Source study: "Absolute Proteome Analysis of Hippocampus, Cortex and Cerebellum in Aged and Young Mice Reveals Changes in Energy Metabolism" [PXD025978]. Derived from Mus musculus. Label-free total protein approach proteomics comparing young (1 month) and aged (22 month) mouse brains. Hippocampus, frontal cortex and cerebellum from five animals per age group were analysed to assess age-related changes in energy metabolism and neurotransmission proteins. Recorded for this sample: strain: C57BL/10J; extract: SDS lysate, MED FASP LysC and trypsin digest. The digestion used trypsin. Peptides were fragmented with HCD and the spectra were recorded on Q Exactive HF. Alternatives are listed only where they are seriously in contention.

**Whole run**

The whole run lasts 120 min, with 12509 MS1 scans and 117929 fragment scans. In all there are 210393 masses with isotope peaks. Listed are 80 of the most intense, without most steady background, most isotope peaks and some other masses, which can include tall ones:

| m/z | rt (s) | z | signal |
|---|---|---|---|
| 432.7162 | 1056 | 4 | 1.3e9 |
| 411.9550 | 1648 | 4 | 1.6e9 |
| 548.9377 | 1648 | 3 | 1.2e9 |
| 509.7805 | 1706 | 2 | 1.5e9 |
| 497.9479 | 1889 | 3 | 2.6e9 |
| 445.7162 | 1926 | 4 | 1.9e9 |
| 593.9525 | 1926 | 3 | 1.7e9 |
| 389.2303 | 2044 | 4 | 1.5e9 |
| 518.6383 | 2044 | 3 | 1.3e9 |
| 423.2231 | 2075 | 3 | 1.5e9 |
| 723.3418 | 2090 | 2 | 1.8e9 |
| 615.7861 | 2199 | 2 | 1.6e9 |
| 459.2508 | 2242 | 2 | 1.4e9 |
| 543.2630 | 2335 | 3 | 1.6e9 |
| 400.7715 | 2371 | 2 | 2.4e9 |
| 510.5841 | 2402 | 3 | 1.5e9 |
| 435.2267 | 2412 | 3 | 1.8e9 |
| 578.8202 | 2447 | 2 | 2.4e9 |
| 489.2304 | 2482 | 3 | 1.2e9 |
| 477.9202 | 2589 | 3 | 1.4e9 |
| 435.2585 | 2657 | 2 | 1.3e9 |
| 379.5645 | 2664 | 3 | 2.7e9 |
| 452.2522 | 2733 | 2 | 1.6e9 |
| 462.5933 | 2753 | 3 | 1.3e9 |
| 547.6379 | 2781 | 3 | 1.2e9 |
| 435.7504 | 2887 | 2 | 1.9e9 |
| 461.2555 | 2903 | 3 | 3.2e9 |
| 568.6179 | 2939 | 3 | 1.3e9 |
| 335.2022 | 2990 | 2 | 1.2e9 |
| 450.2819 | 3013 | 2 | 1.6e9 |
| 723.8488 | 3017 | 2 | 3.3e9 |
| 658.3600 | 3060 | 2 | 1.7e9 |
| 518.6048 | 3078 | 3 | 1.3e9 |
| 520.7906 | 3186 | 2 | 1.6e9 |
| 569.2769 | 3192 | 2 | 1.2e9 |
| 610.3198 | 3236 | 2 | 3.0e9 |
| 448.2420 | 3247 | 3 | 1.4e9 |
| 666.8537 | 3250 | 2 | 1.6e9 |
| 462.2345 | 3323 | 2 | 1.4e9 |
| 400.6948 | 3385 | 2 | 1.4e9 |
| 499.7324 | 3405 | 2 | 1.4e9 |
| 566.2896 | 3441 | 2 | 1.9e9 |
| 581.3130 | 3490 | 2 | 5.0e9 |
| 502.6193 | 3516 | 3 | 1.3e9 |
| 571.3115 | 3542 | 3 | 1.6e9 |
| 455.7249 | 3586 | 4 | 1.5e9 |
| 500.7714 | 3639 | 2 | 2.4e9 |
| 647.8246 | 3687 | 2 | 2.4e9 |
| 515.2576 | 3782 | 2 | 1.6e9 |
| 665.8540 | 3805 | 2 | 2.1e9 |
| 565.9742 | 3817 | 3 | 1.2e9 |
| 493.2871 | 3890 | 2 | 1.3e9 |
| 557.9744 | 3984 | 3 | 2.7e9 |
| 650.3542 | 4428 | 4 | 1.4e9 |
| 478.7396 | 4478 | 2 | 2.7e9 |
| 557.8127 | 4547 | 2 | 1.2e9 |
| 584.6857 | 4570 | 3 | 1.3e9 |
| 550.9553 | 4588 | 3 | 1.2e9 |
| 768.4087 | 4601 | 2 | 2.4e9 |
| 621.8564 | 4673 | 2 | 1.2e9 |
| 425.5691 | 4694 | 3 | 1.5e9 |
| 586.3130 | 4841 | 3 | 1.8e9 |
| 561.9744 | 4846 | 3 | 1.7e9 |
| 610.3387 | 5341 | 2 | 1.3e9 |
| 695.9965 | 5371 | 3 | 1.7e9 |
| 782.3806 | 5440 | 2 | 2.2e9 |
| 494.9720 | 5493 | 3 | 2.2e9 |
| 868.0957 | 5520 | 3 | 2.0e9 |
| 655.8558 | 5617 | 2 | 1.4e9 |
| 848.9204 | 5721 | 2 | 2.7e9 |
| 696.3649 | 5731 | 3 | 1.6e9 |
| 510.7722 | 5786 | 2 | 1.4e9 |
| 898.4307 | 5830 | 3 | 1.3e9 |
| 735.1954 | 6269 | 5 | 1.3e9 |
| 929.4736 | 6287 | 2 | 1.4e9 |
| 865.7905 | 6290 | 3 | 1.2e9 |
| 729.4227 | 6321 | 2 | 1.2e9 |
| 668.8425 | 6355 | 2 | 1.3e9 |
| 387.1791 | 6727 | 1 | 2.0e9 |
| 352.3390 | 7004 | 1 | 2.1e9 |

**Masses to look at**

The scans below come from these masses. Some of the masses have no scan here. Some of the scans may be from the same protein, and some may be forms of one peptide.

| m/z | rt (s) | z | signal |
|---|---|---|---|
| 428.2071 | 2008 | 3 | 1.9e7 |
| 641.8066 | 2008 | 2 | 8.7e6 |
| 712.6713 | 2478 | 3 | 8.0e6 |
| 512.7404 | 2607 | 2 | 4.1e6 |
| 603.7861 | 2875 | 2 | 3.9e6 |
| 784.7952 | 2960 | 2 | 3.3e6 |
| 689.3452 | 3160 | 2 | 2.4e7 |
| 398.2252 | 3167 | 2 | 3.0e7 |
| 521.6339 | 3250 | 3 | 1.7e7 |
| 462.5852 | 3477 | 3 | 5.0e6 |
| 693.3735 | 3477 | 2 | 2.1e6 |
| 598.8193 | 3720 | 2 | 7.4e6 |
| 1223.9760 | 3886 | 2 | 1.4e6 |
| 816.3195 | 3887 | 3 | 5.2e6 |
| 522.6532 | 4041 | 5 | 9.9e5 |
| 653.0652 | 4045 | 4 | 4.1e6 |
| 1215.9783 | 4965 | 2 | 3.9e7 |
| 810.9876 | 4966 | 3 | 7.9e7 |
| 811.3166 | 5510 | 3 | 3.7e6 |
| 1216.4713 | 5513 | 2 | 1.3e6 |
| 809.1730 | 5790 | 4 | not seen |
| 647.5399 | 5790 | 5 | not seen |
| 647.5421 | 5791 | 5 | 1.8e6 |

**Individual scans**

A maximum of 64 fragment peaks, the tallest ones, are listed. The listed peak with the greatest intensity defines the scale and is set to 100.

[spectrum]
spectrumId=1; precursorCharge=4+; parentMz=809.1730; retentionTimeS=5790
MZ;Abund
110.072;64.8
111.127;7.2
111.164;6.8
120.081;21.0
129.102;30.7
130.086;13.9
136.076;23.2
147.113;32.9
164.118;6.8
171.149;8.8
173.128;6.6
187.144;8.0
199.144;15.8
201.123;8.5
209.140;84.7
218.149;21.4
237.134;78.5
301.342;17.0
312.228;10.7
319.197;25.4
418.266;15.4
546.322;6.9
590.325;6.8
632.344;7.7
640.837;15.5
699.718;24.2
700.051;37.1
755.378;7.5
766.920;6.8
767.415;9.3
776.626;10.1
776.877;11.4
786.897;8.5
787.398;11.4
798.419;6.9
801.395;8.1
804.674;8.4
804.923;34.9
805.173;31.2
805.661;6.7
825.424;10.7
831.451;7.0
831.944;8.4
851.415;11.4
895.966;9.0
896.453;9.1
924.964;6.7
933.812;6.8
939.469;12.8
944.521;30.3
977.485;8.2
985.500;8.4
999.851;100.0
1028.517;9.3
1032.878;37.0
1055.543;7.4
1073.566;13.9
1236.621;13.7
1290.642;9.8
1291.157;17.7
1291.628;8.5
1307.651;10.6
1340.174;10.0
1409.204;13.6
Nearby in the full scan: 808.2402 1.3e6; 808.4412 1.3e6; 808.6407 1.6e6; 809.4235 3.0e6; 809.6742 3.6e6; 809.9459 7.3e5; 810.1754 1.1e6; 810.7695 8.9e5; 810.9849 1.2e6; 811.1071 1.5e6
Annotation: [(147.11, "y(1) +K"), (218.15, "y(2) +A"), (319.20, "y(3) +T"), (418.27, "y(4) +V"), (766.92, "y(14)++"), (831.45, "y(15)++ +E"), (895.97, "y(16)++ +E"), (977.49, "y(17)++ +Y"), (999.85, "y(27)+++"), (1032.88, "y(28)+++ +V"), (237.13, "b(2) +HV"), (590.33, "b(11)++"), (786.90, "b(14)++ +TYE"), (851.42, "b(15)++ +E"), (924.96, "b(16)++ +F"), (825.42, "b(22)+++"), (939.47, "b(25)+++ +LND"), (129.10, "y(1)-H2O"), (130.09, "y(1)-NH3"), (201.12, "y(2)-NH3"), (632.34, "b(12)-NH3++"), (209.14, "a(2)"), (804.67, "precursor-H2O++++"), (804.92, "precursor-NH3++++"), (110.07, "imm. H"), (120.08, "imm. F"), (136.08, "imm. Y"), (767.42, "y(14)++ iso1"), (787.40, "b(14)++ iso1"), (805.17, "precursor-NH3++++ iso1")]
Potential peptides: {"HVTLVRESGSLTYEEFLGRVAELNDVTAK": "90%"}
Source protein: RING finger protein 141 (Rnf141, Q99MB7)

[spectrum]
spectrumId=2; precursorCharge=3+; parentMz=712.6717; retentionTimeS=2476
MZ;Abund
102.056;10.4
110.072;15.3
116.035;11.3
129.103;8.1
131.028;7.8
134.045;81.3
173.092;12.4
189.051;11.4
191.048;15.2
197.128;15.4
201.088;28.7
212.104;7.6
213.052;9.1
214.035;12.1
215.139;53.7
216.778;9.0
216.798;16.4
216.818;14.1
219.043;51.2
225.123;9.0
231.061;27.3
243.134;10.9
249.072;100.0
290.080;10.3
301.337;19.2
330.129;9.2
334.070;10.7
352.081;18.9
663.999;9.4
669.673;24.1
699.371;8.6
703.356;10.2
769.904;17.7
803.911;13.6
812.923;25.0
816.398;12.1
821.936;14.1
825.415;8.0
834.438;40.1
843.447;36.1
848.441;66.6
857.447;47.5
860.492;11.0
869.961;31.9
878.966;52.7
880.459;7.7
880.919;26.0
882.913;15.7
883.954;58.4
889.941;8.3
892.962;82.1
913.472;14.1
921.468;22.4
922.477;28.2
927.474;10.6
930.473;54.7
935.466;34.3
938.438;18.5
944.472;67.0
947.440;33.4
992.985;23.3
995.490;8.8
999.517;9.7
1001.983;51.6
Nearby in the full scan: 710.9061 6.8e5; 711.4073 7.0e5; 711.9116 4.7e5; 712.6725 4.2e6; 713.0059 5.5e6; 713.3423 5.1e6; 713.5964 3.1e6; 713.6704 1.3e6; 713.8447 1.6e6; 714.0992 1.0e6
Annotation: [(134.05, "y(1) +D"), (249.07, "y(2) +D"), (352.08, "y(3) +C"), (882.91, "y(17)++"), (947.44, "y(18)++ +E"), (243.13, "b(2) +EL"), (821.94, "b(15)++"), (857.45, "b(16)++ +A"), (892.96, "b(17)++ +A"), (944.47, "b(18)++ +C"), (1001.98, "b(19)++ +D"), (116.04, "y(1)-H2O"), (231.06, "y(2)-H2O"), (334.07, "y(3)-H2O"), (938.44, "y(18)-H2O++"), (225.12, "b(2)-H2O"), (769.90, "b(14)-NH3++"), (812.92, "b(15)-H2O++"), (848.44, "b(16)-H2O++"), (883.95, "b(17)-H2O++"), (935.47, "b(18)-H2O++"), (992.99, "b(19)-H2O++"), (102.06, "a(1)"), (215.14, "a(2)"), (191.05, "int(CD-CO)"), (219.04, "int(CD)"), (290.08, "int(ACD)")]
Potential peptides: {"ELETLRSQGQVRGTSAACDD": "90%"}
Source protein: Phosphatidylinositol transfer protein beta isoform (Pitpnb, Q8JZZ5)

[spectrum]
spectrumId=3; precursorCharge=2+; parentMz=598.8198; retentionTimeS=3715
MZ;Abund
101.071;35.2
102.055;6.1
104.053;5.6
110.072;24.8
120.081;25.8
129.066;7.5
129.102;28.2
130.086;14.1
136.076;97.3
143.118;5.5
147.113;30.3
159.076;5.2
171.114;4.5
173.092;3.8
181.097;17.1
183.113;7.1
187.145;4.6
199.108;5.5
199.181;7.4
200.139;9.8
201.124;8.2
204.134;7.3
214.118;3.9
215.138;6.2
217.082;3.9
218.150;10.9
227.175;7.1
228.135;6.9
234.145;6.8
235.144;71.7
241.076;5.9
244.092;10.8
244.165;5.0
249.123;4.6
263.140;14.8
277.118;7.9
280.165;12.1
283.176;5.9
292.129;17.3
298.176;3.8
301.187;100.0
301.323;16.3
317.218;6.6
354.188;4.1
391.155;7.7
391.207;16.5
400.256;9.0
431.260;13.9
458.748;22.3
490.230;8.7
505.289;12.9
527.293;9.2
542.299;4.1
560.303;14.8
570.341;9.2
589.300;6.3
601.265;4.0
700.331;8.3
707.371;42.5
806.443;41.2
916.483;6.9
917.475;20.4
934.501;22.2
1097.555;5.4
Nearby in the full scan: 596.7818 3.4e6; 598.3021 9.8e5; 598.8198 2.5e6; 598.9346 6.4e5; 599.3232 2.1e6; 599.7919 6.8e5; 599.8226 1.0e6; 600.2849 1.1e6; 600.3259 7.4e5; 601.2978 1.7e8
Annotation: [(147.11, "y(1) +K"), (218.15, "y(2) +A"), (317.22, "y(3) +V"), (431.26, "y(4) +N"), (560.30, "y(5) +E"), (707.37, "y(6) +F"), (354.19, "y(6)++"), (806.44, "y(7) +V"), (934.50, "y(8) +Q"), (1097.56, "y(9) +Y"), (263.14, "b(2) +VY"), (129.10, "y(1)-H2O"), (130.09, "y(1)-NH3"), (200.14, "y(2)-H2O"), (201.12, "y(2)-NH3"), (542.30, "y(5)-H2O"), (916.48, "y(8)-H2O"), (917.48, "y(8)-NH3"), (458.75, "y(8)-H2O++"), (235.14, "a(2)"), (143.12, "int(VA-CO)"), (171.11, "int(VA)"), (214.12, "int(NV)"), (228.14, "int(QV)"), (244.09, "int(EN)"), (249.12, "int(FE-CO)"), (277.12, "int(FE)"), (292.13, "int(YQ)"), (490.23, "int(VFEN)"), (101.07, "imm. Q"), (102.06, "imm. E"), (120.08, "imm. F"), (136.08, "imm. Y")]
Potential peptides: {"VYQVFENVAK": "99%"}
Source protein: 2-methoxy-6-polyprenyl-1,4-benzoquinol methylase, mitochondrial (Coq5, Q9CXI0)

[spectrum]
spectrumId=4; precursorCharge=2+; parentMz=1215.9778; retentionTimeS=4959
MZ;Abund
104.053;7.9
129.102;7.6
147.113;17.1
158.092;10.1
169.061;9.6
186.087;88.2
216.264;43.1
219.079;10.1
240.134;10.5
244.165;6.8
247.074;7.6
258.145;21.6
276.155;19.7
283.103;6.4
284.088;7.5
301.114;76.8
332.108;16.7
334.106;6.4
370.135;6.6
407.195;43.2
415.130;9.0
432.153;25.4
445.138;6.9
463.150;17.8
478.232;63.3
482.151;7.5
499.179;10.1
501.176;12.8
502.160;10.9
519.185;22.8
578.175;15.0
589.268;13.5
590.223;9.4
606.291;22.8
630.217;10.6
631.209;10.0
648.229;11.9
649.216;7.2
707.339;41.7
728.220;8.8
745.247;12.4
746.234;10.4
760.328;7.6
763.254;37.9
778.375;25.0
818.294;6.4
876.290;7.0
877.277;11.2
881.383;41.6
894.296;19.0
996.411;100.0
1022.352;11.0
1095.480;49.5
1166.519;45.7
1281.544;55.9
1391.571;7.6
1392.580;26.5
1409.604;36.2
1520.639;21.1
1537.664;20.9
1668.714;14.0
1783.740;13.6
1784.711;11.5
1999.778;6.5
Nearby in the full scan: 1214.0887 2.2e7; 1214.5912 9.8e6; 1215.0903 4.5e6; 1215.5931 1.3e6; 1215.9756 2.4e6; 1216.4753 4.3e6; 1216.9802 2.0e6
Annotation: [(147.11, "y(1) +K"), (276.16, "y(2) +E"), (407.20, "y(3) +M"), (478.23, "y(4) +A"), (606.29, "y(5) +Q"), (707.34, "y(6) +T"), (778.38, "y(7) +A"), (881.38, "y(8) +C"), (996.41, "y(9) +D"), (1095.48, "y(10) +V"), (1166.52, "y(11) +A"), (1281.54, "y(12) +D"), (1409.60, "y(13) +Q"), (1537.66, "y(14) +Q"), (1668.71, "y(15) +M"), (1783.74, "y(16) +D"), (186.09, "b(2) +NA"), (301.11, "b(3) +D"), (432.15, "b(4) +M"), (519.19, "b(5) +S"), (648.23, "b(6) +E"), (763.25, "b(7) +D"), (894.30, "b(8) +M"), (1022.35, "b(9) +Q"), (129.10, "y(1)-H2O"), (258.15, "y(2)-H2O"), (589.27, "y(5)-NH3"), (1392.58, "y(13)-NH3"), (1520.64, "y(14)-NH3"), (760.33, "y(14)-H2O++"), (169.06, "b(2)-NH3"), (283.10, "b(3)-H2O"), (284.09, "b(3)-NH3"), (415.13, "b(4)-NH3"), (501.18, "b(5)-H2O"), (502.16, "b(5)-NH3"), (630.22, "b(6)-H2O"), (745.25, "b(7)-H2O"), (746.23, "b(7)-NH3"), (876.29, "b(8)-H2O"), (877.28, "b(8)-NH3"), (158.09, "a(2)"), (219.08, "int(MS)"), (247.07, "int(DM)"), (332.11, "int(SED)"), (334.11, "int(DMS)"), (463.15, "int(DMSE)"), (104.05, "imm. M")]
Potential peptides: {"NADMSEDMQQDAVDCATQAMEK": "99%"}
Source protein: Dynein light chain 2, cytoplasmic (Dynll2, Q9D0M5)

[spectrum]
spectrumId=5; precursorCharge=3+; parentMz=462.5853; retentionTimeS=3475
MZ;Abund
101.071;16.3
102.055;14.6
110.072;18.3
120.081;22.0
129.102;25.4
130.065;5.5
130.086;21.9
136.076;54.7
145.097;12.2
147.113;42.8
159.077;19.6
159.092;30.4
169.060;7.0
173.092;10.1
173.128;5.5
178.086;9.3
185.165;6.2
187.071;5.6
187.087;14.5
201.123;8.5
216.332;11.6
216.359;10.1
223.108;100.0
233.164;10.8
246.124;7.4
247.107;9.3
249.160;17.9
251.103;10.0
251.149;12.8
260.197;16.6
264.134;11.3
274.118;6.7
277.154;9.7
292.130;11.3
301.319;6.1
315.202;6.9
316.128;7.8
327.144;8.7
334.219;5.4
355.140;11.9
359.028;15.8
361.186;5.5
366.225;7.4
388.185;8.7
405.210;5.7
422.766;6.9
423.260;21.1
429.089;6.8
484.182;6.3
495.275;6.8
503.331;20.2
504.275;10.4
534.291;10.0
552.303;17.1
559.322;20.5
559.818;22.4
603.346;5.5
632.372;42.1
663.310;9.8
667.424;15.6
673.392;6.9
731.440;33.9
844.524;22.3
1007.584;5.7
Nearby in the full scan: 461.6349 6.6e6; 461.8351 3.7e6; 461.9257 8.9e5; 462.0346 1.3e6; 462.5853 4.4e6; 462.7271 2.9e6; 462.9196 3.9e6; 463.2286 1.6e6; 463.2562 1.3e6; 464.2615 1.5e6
Annotation: [(147.11, "y(1) +K"), (503.33, "y(4) +SIR"), (632.37, "y(5) +E"), (731.44, "y(6) +V"), (366.23, "y(6)++"), (844.52, "y(7) +L"), (422.77, "y(7)++"), (1007.58, "y(8) +Y"), (251.10, "b(2) +SY"), (129.10, "y(1)-H2O"), (130.09, "y(1)-NH3"), (559.32, "y(9)-H2O++"), (559.82, "y(9)-NH3++"), (223.11, "a(2)"), (173.13, "int(SI-CO)"), (201.12, "int(SI)"), (249.16, "int(YL-CO)"), (264.13, "int(YQ-CO)"), (277.15, "int(YL)"), (292.13, "int(YQ)"), (405.21, "int(QYL)"), (101.07, "imm. Q"), (102.06, "imm. E"), (136.08, "imm. Y")]
Potential peptides: {"SYQYLVESIRK": "99%"}
Source protein: 2-methoxy-6-polyprenyl-1,4-benzoquinol methylase, mitochondrial (Coq5, Q9CXI0)

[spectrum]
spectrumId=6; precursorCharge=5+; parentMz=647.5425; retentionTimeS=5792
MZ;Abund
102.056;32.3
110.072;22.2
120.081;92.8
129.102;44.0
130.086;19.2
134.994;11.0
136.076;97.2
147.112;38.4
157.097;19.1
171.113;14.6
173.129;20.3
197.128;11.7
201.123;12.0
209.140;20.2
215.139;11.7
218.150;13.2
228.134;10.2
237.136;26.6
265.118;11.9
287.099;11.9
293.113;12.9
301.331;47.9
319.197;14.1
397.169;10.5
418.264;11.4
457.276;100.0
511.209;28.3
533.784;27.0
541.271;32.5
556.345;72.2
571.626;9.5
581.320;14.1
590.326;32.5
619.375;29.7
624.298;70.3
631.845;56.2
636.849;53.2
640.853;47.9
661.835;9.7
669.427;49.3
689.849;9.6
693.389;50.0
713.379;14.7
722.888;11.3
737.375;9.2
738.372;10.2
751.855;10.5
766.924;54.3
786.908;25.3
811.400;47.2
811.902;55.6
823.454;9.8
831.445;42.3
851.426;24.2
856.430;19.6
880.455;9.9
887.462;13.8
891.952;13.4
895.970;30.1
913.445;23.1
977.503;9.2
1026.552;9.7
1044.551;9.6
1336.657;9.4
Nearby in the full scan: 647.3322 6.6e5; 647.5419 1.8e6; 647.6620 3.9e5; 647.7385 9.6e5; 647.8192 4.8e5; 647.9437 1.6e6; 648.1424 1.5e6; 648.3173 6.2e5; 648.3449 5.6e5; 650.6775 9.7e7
Same neutral mass as scan 1, in a different charge state and at about the same time. Recurring here: that scan's y(1), y(2), y(3), y(4), y(14)++, y(15)++, y(16)++ and y(17)++.
Annotation: [(147.11, "y(1) +K"), (218.15, "y(2) +A"), (319.20, "y(3) +T"), (418.26, "y(4) +V"), (636.85, "y(12)++"), (693.39, "y(13)++ +L"), (766.92, "y(14)++ +F"), (831.45, "y(15)++ +E"), (895.97, "y(16)++ +E"), (977.50, "y(17)++ +Y"), (237.14, "b(2) +HV"), (533.78, "b(10)++"), (590.33, "b(11)++ +L"), (640.85, "b(12)++ +T"), (786.91, "b(14)++ +YE"), (851.43, "b(15)++ +E"), (129.10, "y(1)-H2O"), (130.09, "y(1)-NH3"), (201.12, "y(2)-NH3"), (887.46, "y(16)-NH3++"), (581.32, "b(11)-H2O++"), (631.85, "b(12)-H2O++"), (713.38, "b(13)-H2O++"), (209.14, "a(2)"), (171.11, "int(LG)"), (197.13, "int(TL-H2O)"), (215.14, "int(TL)"), (228.13, "int(LN)"), (265.12, "int(TY)"), (293.11, "int(YE)"), (102.06, "imm. E"), (110.07, "imm. H"), (120.08, "imm. F"), (136.08, "imm. Y")]
Potential peptides: {"HVTLVRESGSLTYEEFLGRVAELNDVTAK": "90%"}
Source protein: RING finger protein 141 (Rnf141, Q99MB7)

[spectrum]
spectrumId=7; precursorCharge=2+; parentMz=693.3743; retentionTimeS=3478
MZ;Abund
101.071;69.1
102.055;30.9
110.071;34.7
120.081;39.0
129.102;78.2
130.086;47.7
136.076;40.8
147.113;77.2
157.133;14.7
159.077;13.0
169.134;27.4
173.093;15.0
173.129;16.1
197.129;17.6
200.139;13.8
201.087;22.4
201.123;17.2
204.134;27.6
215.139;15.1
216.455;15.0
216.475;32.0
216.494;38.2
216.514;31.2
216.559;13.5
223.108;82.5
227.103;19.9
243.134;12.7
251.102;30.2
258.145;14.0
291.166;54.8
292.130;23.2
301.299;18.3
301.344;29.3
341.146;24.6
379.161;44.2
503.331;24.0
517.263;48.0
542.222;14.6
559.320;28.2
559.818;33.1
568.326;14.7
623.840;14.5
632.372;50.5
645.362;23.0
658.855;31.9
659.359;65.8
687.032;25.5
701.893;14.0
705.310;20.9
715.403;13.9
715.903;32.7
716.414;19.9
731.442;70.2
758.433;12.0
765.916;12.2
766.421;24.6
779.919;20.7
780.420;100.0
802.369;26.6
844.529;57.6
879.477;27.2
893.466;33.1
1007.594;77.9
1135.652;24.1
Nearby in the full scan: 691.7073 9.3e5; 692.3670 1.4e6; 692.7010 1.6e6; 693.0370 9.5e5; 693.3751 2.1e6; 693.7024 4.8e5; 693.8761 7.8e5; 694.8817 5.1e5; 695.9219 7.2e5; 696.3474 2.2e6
Same neutral mass as scan 5, at another charge and at about the same time. Recurring here: scan 5's b(2), y(1), y(4), y(5), y(6), y(7) and y(8).
Annotation: [(147.11, "y(1) +K"), (503.33, "y(4) +SIR"), (632.37, "y(5) +E"), (731.44, "y(6) +V"), (844.53, "y(7) +L"), (1007.59, "y(8) +Y"), (1135.65, "y(9) +Q"), (568.33, "y(9)++"), (251.10, "b(2) +SY"), (379.16, "b(3) +Q"), (542.22, "b(4) +Y"), (129.10, "y(1)-H2O"), (130.09, "y(1)-NH3"), (559.32, "y(9)-H2O++"), (559.82, "y(9)-NH3++"), (223.11, "a(2)"), (101.07, "imm. Q"), (102.06, "imm. E"), (136.08, "imm. Y")]
Potential peptides: {"SYQYLVESIRK": "99%"}
Source protein: 2-methoxy-6-polyprenyl-1,4-benzoquinol methylase, mitochondrial (Coq5, Q9CXI0)

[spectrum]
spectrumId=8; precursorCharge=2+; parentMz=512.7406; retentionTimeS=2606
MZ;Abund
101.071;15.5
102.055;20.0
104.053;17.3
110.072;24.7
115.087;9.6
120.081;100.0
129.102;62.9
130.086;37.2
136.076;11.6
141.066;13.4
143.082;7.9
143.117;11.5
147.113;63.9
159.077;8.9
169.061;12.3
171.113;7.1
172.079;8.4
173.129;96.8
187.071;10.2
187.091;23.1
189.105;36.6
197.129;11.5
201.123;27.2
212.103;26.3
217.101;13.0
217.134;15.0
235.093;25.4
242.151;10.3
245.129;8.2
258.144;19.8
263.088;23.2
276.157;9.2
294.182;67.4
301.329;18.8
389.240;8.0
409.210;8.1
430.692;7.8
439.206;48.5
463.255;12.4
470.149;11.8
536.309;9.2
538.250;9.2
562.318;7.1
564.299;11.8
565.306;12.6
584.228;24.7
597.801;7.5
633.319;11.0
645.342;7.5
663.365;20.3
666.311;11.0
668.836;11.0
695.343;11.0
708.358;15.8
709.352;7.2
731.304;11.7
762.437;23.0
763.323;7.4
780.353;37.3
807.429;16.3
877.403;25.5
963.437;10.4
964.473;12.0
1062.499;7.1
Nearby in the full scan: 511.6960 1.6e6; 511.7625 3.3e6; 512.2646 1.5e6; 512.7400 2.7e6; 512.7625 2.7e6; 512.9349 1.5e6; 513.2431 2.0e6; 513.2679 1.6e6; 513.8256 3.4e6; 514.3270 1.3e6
Annotation: [(147.11, "y(1) +K"), (294.18, "y(2) +F"), (409.21, "y(3) +D"), (538.25, "y(4) +E"), (666.31, "y(5) +Q"), (780.35, "y(6) +N"), (877.40, "y(7) +P"), (439.21, "y(7)++"), (245.13, "b(2) +FP"), (731.30, "b(6)"), (129.10, "y(1)-H2O"), (130.09, "y(1)-NH3"), (763.32, "y(6)-NH3"), (430.69, "y(7)-NH3++"), (217.13, "a(2)"), (584.23, "int(PNQED)"), (101.07, "imm. Q"), (102.06, "imm. E"), (120.08, "imm. F")]
Potential peptides: {"FPNQEDFK": "99%"}
Source protein: 2-methoxy-6-polyprenyl-1,4-benzoquinol methylase, mitochondrial (Coq5, Q9CXI0)

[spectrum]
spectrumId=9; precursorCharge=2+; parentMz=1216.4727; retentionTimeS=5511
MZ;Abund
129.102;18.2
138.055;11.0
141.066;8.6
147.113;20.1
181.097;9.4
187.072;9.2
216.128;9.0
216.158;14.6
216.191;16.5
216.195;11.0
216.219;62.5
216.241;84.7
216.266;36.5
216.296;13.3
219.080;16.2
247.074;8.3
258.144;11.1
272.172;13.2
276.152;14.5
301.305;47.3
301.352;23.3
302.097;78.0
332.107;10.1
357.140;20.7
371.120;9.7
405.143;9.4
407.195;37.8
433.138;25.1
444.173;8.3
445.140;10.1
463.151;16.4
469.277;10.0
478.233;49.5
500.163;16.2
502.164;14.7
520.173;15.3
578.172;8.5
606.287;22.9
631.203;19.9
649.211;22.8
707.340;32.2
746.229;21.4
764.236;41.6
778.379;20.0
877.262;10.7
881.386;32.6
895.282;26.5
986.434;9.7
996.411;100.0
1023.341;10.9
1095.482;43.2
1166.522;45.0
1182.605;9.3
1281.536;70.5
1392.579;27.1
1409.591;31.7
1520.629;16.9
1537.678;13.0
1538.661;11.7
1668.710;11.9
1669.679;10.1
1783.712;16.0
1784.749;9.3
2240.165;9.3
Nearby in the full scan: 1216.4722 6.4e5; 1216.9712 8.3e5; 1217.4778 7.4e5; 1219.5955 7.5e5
Relative to scan 4, the neutral mass is about 0.99 Da heavier. Shared peaks include scan 4's y(9), y(10), y(11), y(12), y(13), y(14), y(15) and y(16). Moved by the same mass: that scan's b(2) to 187.07, b(3) to 302.10, b(4) to 433.14, b(5) to 520.17, b(6) to 649.21.
Annotation: [(147.11, "y(1) +K"), (276.15, "y(2) +E"), (407.20, "y(3) +M"), (478.23, "y(4) +A"), (606.29, "y(5) +Q"), (707.34, "y(6) +T"), (778.38, "y(7) +A"), (881.39, "y(8) +C"), (996.41, "y(9) +D"), (1095.48, "y(10) +V"), (1166.52, "y(11) +A"), (1281.54, "y(12) +D"), (1409.59, "y(13) +Q"), (1537.68, "y(14) +Q"), (1668.71, "y(15) +M"), (1783.71, "y(16) +D"), (187.07, "b(2) +N(+0.98)A"), (302.10, "b(3) +D"), (433.14, "b(4) +M"), (520.17, "b(5) +S"), (649.21, "b(6) +E"), (764.24, "b(7) +D"), (895.28, "b(8) +M"), (1023.34, "b(9) +Q"), (129.10, "y(1)-H2O"), (258.14, "y(2)-H2O"), (1392.58, "y(13)-NH3"), (1520.63, "y(14)-NH3"), (502.16, "b(5)-H2O"), (631.20, "b(6)-H2O"), (746.23, "b(7)-H2O"), (877.26, "b(8)-H2O"), (405.14, "a(4)"), (219.08, "int(MS)"), (247.07, "int(DM)"), (332.11, "int(SED)"), (463.15, "int(DMSE)")]
Potential peptides: {"N(+0.98)ADMSEDMQQDAVDCATQAMEK": "99%"}
Source protein: Dynein light chain 2, cytoplasmic (Dynll2, Q9D0M5)

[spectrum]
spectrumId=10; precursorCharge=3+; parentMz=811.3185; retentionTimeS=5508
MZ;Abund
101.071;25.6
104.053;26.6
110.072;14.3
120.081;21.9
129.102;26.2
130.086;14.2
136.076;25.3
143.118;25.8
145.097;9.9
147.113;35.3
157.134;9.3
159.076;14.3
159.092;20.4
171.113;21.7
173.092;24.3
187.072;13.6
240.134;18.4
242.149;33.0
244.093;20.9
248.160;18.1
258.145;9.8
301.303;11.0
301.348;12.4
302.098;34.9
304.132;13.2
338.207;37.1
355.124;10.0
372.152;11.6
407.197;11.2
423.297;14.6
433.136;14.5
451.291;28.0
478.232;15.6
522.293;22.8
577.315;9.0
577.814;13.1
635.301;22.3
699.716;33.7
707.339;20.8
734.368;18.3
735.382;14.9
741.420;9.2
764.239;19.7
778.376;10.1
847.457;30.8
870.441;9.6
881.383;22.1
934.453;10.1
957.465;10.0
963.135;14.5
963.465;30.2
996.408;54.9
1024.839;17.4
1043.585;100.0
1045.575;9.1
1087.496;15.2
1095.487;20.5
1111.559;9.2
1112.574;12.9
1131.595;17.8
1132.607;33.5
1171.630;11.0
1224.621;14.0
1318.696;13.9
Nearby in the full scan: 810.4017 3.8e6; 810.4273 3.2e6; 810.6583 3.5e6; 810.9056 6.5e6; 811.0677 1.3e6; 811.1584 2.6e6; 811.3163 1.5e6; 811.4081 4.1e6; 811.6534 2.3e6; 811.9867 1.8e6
Same neutral mass as scan 9, in a different charge state and at about the same time. The peaks in common include that scan's y(1), y(3), y(4), y(6), y(7), y(8), y(9) and y(10).
Annotation: [(147.11, "y(1) +K"), (407.20, "y(3) +ME"), (478.23, "y(4) +A"), (707.34, "y(6) +TQ"), (778.38, "y(7) +A"), (881.38, "y(8) +C"), (996.41, "y(9) +D"), (1095.49, "y(10) +V"), (187.07, "b(2) +N(+0.98)A"), (302.10, "b(3) +D"), (433.14, "b(4) +M"), (764.24, "b(7) +SED"), (129.10, "y(1)-H2O"), (130.09, "y(1)-NH3"), (258.15, "y(2)-H2O"), (159.08, "a(2)"), (372.15, "int(QQD)"), (101.07, "imm. Q"), (104.05, "imm. M")]
Potential peptides: {"N(+0.98)ADMSEDMQQDAVDCATQAMEK": "98%"}
Source protein: Dynein light chain 2, cytoplasmic (Dynll2, Q9D0M5)

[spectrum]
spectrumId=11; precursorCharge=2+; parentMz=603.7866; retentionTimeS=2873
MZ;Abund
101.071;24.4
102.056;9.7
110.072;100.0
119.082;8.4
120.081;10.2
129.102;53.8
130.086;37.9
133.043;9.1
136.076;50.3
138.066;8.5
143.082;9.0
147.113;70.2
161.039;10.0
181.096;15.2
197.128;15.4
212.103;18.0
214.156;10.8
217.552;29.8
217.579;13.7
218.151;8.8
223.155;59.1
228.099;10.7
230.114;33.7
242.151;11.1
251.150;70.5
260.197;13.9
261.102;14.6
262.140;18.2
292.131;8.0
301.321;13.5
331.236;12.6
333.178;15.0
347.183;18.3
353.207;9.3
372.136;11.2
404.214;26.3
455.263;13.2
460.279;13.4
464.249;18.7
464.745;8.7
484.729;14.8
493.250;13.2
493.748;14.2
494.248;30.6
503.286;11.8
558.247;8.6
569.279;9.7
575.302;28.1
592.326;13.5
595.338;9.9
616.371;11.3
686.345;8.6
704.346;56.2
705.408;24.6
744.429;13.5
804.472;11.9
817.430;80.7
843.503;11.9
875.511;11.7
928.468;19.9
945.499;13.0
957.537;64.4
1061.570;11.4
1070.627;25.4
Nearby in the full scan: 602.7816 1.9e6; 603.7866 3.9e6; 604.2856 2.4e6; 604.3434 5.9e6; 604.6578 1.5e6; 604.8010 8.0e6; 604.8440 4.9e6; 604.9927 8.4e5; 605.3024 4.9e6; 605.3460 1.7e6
Annotation: [(147.11, "y(1) +K"), (260.20, "y(2) +L"), (331.24, "y(3) +A"), (460.28, "y(4) +E"), (575.30, "y(5) +D"), (704.35, "y(6) +E"), (817.43, "y(7) +L"), (945.50, "y(8) +Q"), (161.04, "b(2) +GC"), (129.10, "y(1)-H2O"), (130.09, "y(1)-NH3"), (686.35, "y(6)-H2O"), (928.47, "y(8)-NH3"), (464.25, "y(8)-H2O++"), (372.14, "b(4)-H2O"), (133.04, "a(2)"), (101.07, "imm. Q"), (102.06, "imm. E")]
Potential peptides: {"GCTQLEDEALK": "99%"}
Source protein: F-box/LRR-repeat protein 20 (Fbxl20, Q9CZV8) (or a close relative)

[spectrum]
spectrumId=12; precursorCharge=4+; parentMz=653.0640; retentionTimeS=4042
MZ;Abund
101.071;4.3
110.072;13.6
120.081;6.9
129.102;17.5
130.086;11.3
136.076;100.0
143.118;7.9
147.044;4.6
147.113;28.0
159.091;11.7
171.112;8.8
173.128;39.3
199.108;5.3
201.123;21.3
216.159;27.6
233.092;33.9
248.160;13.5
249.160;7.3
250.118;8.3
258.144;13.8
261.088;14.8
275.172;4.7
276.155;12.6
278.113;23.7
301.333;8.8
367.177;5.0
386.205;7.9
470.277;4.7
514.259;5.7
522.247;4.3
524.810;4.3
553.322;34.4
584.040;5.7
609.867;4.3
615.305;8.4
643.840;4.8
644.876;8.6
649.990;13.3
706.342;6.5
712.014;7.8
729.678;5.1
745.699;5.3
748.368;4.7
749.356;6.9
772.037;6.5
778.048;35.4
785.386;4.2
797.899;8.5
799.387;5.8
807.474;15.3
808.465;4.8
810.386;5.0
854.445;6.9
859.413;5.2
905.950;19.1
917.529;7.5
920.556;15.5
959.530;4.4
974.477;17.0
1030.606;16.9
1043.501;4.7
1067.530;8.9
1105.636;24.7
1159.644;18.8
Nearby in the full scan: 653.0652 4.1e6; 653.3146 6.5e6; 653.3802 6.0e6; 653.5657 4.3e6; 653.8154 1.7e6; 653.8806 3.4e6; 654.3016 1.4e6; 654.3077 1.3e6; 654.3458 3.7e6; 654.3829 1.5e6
Annotation: [(147.11, "y(1) +K"), (248.16, "y(2) +T"), (514.26, "y(4) +HE"), (615.31, "y(5) +T"), (748.37, "y(13)++"), (797.90, "y(14)++ +V"), (854.45, "y(15)++ +I"), (905.95, "y(16)++ +C"), (974.48, "y(17)++ +H"), (649.99, "y(17)+++"), (1067.53, "y(18)++ +W"), (712.01, "y(18)+++"), (745.70, "y(19)+++ +T"), (778.05, "y(20)+++ +P"), (278.11, "b(2) +YN"), (129.10, "y(1)-H2O"), (130.09, "y(1)-NH3"), (261.09, "b(2)-NH3"), (250.12, "a(2)"), (171.11, "int(PT-CO)"), (199.11, "int(PT)"), (522.25, "int(PTWH)"), (110.07, "imm. H"), (120.08, "imm. F"), (136.08, "imm. Y"), (159.09, "imm. W")]
Potential peptides: {"YNPTWHCIVGRNFGSYVTHETK": "99%"}
Source protein: Dynein light chain 2, cytoplasmic (Dynll2, Q9D0M5) (or a close relative)
Likely co-fragmented peptide: SLGQIYRVLEK [z=2] - b(2) 201.12, b(3) 258.14, y(2) 276.16, b(4) 386.21, y(6) 807.47, y(7) 920.56, b(9) 1030.61, y(9) 1105.64, b(10) 1159.64

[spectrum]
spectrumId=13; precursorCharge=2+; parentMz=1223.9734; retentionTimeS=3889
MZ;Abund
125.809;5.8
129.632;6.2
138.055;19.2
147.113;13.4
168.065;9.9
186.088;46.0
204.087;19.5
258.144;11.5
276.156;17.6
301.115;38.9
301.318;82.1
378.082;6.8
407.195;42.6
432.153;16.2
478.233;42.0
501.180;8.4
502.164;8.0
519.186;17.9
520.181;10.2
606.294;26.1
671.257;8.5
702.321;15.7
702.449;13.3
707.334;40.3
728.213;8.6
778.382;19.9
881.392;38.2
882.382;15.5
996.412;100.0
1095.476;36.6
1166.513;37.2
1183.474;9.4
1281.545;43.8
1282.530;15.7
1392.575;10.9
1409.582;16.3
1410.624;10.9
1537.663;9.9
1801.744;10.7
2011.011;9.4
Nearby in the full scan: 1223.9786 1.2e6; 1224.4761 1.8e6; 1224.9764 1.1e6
Against scan 4, this peptide measures about 15.99 Da heavier. The peaks in common include that scan's y(7), y(8), y(9), y(10), y(11), y(12), y(13) and y(14).
Annotation: [(147.11, "y(1) +K"), (276.16, "y(2) +E"), (407.20, "y(3) +M"), (478.23, "y(4) +A"), (606.29, "y(5) +Q"), (707.33, "y(6) +T"), (778.38, "y(7) +A"), (881.39, "y(8) +C"), (996.41, "y(9) +D"), (1095.48, "y(10) +V"), (1166.51, "y(11) +A"), (1281.55, "y(12) +D"), (1409.58, "y(13) +Q"), (1537.66, "y(14) +Q"), (186.09, "b(2) +NA"), (301.12, "b(3) +D"), (432.15, "b(4) +M"), (519.19, "b(5) +S"), (258.14, "y(2)-H2O"), (1392.58, "y(13)-NH3"), (501.18, "b(5)-H2O"), (502.16, "b(5)-NH3")]
Potential peptides: {"NADMSEDM(+15.99)QQDAVDCATQAMEK": "99%"}
Source protein: Dynein light chain 2, cytoplasmic (Dynll2, Q9D0M5)

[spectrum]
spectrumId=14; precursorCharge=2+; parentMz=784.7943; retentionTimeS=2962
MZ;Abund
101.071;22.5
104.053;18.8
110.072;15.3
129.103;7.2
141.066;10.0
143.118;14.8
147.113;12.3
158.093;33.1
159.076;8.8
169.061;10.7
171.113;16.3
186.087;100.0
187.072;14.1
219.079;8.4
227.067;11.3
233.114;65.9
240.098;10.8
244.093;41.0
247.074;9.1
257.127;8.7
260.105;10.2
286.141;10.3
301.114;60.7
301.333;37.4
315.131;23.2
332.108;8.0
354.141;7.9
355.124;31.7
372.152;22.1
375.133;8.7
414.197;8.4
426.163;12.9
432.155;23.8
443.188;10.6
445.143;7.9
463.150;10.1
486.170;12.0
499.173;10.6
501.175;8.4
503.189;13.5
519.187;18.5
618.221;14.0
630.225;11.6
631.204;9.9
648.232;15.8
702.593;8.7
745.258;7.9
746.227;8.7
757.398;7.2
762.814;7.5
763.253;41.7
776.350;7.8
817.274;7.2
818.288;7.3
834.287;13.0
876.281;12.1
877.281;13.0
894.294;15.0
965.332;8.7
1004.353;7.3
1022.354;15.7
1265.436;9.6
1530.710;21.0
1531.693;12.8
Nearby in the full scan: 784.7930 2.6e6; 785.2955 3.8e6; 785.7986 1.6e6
Relative to scan 4, the neutral mass is about 862.37 Da lighter. The peaks in common include scan 4's b(2), b(3), b(4), b(5), b(6), b(7), b(8) and b(9). Moved by the same mass: that scan's y(10) to 233.11 (y(2) here).
Annotation: [(233.11, "y(2) +VD"), (186.09, "b(2) +NA"), (301.11, "b(3) +D"), (432.16, "b(4) +M"), (519.19, "b(5) +S"), (648.23, "b(6) +E"), (763.25, "b(7) +D"), (894.29, "b(8) +M"), (1022.35, "b(9) +Q"), (1265.44, "b(11) +QD"), (286.14, "y(3)-H2O"), (169.06, "b(2)-NH3"), (501.18, "b(5)-H2O"), (630.23, "b(6)-H2O"), (631.20, "b(6)-NH3"), (746.23, "b(7)-NH3"), (876.28, "b(8)-H2O"), (1004.35, "b(9)-H2O"), (158.09, "a(2)"), (143.12, "int(AV-CO)"), (159.08, "int(AD-CO)"), (171.11, "int(AV)"), (187.07, "int(AD)"), (219.08, "int(MS)"), (244.09, "int(QD)"), (247.07, "int(DM)"), (257.13, "int(QQ)"), (260.11, "int(MQ)"), (315.13, "int(QDA)"), (332.11, "int(SED)"), (372.15, "int(QQD)"), (375.13, "int(DMQ)"), (414.20, "int(QDAV)"), (443.19, "int(QQDA)"), (463.15, "int(DMSE)"), (503.19, "int(DMQQ)"), (101.07, "imm. Q"), (104.05, "imm. M"), (877.28, "b(8)-H2O iso1")]
Potential peptides: {"NADMSEDMQQDAVD": "99%"}
Source protein: Dynein light chain 2, cytoplasmic (Dynll2, Q9D0M5)

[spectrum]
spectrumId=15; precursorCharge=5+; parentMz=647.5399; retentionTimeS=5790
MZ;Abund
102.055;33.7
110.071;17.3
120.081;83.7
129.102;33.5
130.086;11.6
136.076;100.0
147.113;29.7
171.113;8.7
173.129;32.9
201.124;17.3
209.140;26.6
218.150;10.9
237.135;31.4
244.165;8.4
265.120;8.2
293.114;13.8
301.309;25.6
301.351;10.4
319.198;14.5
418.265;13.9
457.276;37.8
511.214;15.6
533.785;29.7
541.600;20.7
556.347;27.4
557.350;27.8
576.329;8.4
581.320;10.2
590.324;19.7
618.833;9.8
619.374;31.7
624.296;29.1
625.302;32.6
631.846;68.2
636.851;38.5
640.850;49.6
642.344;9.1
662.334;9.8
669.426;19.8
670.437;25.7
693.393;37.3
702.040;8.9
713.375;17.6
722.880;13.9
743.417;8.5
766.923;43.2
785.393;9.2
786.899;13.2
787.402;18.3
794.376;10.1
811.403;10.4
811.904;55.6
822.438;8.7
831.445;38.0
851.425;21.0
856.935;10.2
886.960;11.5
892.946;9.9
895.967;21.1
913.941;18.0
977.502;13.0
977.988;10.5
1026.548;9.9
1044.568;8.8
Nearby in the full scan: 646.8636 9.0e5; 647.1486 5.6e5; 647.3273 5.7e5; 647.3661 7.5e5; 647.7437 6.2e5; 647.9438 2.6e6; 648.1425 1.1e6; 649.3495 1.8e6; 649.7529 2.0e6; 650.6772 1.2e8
The same neutral mass as scan 1, in a different charge state and at about the same time. The peaks in common include that scan's y(1), y(2), y(3), y(4), y(14)++, y(15)++, y(16)++ and y(17)++.
Annotation: [(147.11, "y(1) +K"), (218.15, "y(2) +A"), (319.20, "y(3) +T"), (418.27, "y(4) +V"), (636.85, "y(12)++"), (693.39, "y(13)++ +L"), (766.92, "y(14)++ +F"), (831.45, "y(15)++ +E"), (895.97, "y(16)++ +E"), (977.50, "y(17)++ +Y"), (237.14, "b(2) +HV"), (533.79, "b(10)++"), (590.32, "b(11)++ +L"), (640.85, "b(12)++ +T"), (786.90, "b(14)++ +YE"), (851.43, "b(15)++ +E"), (129.10, "y(1)-H2O"), (130.09, "y(1)-NH3"), (201.12, "y(2)-NH3"), (822.44, "y(15)-H2O++"), (886.96, "y(16)-H2O++"), (581.32, "b(11)-H2O++"), (631.85, "b(12)-H2O++"), (713.38, "b(13)-H2O++"), (209.14, "a(2)"), (171.11, "int(LG)"), (265.12, "int(TY)"), (293.11, "int(YE)"), (102.06, "imm. E"), (110.07, "imm. H"), (120.08, "imm. F"), (136.08, "imm. Y"), (787.40, "b(14)++ iso1")]
Potential peptides: {"HVTLVRESGSLTYEEFLGRVAELNDVTAK": "90%"}
Source protein: RING finger protein 141 (Rnf141, Q99MB7)

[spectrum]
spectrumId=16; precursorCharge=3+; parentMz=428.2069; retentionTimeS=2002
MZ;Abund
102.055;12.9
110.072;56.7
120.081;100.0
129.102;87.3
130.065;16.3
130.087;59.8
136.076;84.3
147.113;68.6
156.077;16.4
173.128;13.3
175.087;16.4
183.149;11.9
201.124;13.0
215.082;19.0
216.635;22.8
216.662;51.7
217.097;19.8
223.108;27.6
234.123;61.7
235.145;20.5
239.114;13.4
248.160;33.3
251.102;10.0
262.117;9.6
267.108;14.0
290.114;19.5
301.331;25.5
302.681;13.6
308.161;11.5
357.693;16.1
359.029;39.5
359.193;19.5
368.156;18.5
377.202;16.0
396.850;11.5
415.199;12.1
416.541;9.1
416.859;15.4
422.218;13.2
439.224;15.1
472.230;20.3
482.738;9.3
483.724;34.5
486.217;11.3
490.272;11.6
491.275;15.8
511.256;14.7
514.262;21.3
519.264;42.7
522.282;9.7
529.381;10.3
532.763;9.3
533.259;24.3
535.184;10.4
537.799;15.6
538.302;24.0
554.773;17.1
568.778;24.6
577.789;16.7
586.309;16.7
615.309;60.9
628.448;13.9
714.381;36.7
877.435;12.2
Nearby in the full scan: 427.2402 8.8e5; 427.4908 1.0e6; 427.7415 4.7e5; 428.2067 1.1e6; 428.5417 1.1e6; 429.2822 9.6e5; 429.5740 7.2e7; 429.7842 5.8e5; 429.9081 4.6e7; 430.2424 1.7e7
Compared with scan 12, this peptide measures about 1326.63 Da lighter. Recurring here: scan 12's y(1), y(2), y(4) and y(5).
Annotation: [(147.11, "y(1) +K"), (248.16, "y(2) +T"), (377.20, "y(3) +E"), (514.26, "y(4) +H"), (615.31, "y(5) +T"), (308.16, "y(5)++"), (714.38, "y(6) +V"), (357.69, "y(6)++"), (877.44, "y(7) +Y"), (439.22, "y(7)++"), (482.74, "y(8)++ +S"), (511.26, "y(9)++ +G"), (262.12, "b(2) +NF"), (129.10, "y(1)-H2O"), (130.09, "y(1)-NH3"), (359.19, "y(3)-H2O"), (234.12, "a(2)"), (173.13, "int(VT-CO)"), (201.12, "int(VT)"), (223.11, "int(SY-CO)"), (239.11, "int(TH)"), (251.10, "int(SY)"), (267.11, "int(HE)"), (368.16, "int(THE)"), (102.06, "imm. E"), (110.07, "imm. H"), (120.08, "imm. F"), (136.08, "imm. Y")]
Potential peptides: {"NFGSYVTHETK": "99%"}
Source protein: Dynein light chain 2, cytoplasmic (Dynll2, Q9D0M5) (or a close relative)

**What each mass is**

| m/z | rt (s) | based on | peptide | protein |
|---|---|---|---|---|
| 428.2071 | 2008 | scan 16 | NFGSYVTHETK | Dynll2 (or a close relative) |
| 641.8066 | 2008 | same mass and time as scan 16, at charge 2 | NFGSYVTHETK | Dynll2 (or a close relative) |
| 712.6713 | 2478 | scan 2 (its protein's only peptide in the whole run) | ELETLRSQGQVRGTSAACDD | Pitpnb (rests on one peptide) |
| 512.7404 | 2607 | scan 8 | FPNQEDFK | Coq5 |
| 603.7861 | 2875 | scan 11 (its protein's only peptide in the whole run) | GCTQLEDEALK | Fbxl20 (or a close relative) (rests on one peptide) |
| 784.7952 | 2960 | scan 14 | NADMSEDMQQDAVD | Dynll2 |
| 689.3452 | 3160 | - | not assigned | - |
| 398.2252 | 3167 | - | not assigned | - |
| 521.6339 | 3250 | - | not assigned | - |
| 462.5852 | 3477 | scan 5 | SYQYLVESIRK | Coq5 |
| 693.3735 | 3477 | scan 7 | SYQYLVESIRK | Coq5 |
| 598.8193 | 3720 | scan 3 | VYQVFENVAK | Coq5 |
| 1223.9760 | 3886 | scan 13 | NADMSEDM(+15.99)QQDAVDCATQAMEK | Dynll2 |
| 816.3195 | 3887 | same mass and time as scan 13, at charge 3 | NADMSEDM(+15.99)QQDAVDCATQAMEK | Dynll2 |
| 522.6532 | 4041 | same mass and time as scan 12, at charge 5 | YNPTWHCIVGRNFGSYVTHETK | Dynll2 (or a close relative) |
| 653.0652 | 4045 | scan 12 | YNPTWHCIVGRNFGSYVTHETK | Dynll2 (or a close relative) |
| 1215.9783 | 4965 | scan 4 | NADMSEDMQQDAVDCATQAMEK | Dynll2 |
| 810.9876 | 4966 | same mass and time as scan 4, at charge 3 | NADMSEDMQQDAVDCATQAMEK | Dynll2 |
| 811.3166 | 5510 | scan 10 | N(+0.98)ADMSEDMQQDAVDCATQAMEK | Dynll2 |
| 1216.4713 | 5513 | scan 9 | N(+0.98)ADMSEDMQQDAVDCATQAMEK | Dynll2 |
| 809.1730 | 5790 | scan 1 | HVTLVRESGSLTYEEFLGRVAELNDVTAK | Rnf141 |
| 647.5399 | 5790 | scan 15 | HVTLVRESGSLTYEEFLGRVAELNDVTAK | Rnf141 |
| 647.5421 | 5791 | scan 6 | HVTLVRESGSLTYEEFLGRVAELNDVTAK | Rnf141 |

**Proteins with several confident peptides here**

- Scans 3, 5, 7 and 8: 3 peptides of 2-methoxy-6-polyprenyl-1,4-benzoquinol methylase, mitochondrial (Coq5, Q9CXI0). These scans cover residues 68-77 and 280-298 of its 327 residues.
- Scans 4, 9, 10, 12, 13, 14 and 16: 4 peptides of Dynein light chain 2, cytoplasmic (Dynll2, Q9D0M5). These scans cover residues 10-31 and 50-71 of its 89 residues. 2 of the peptides could also come from a close relative.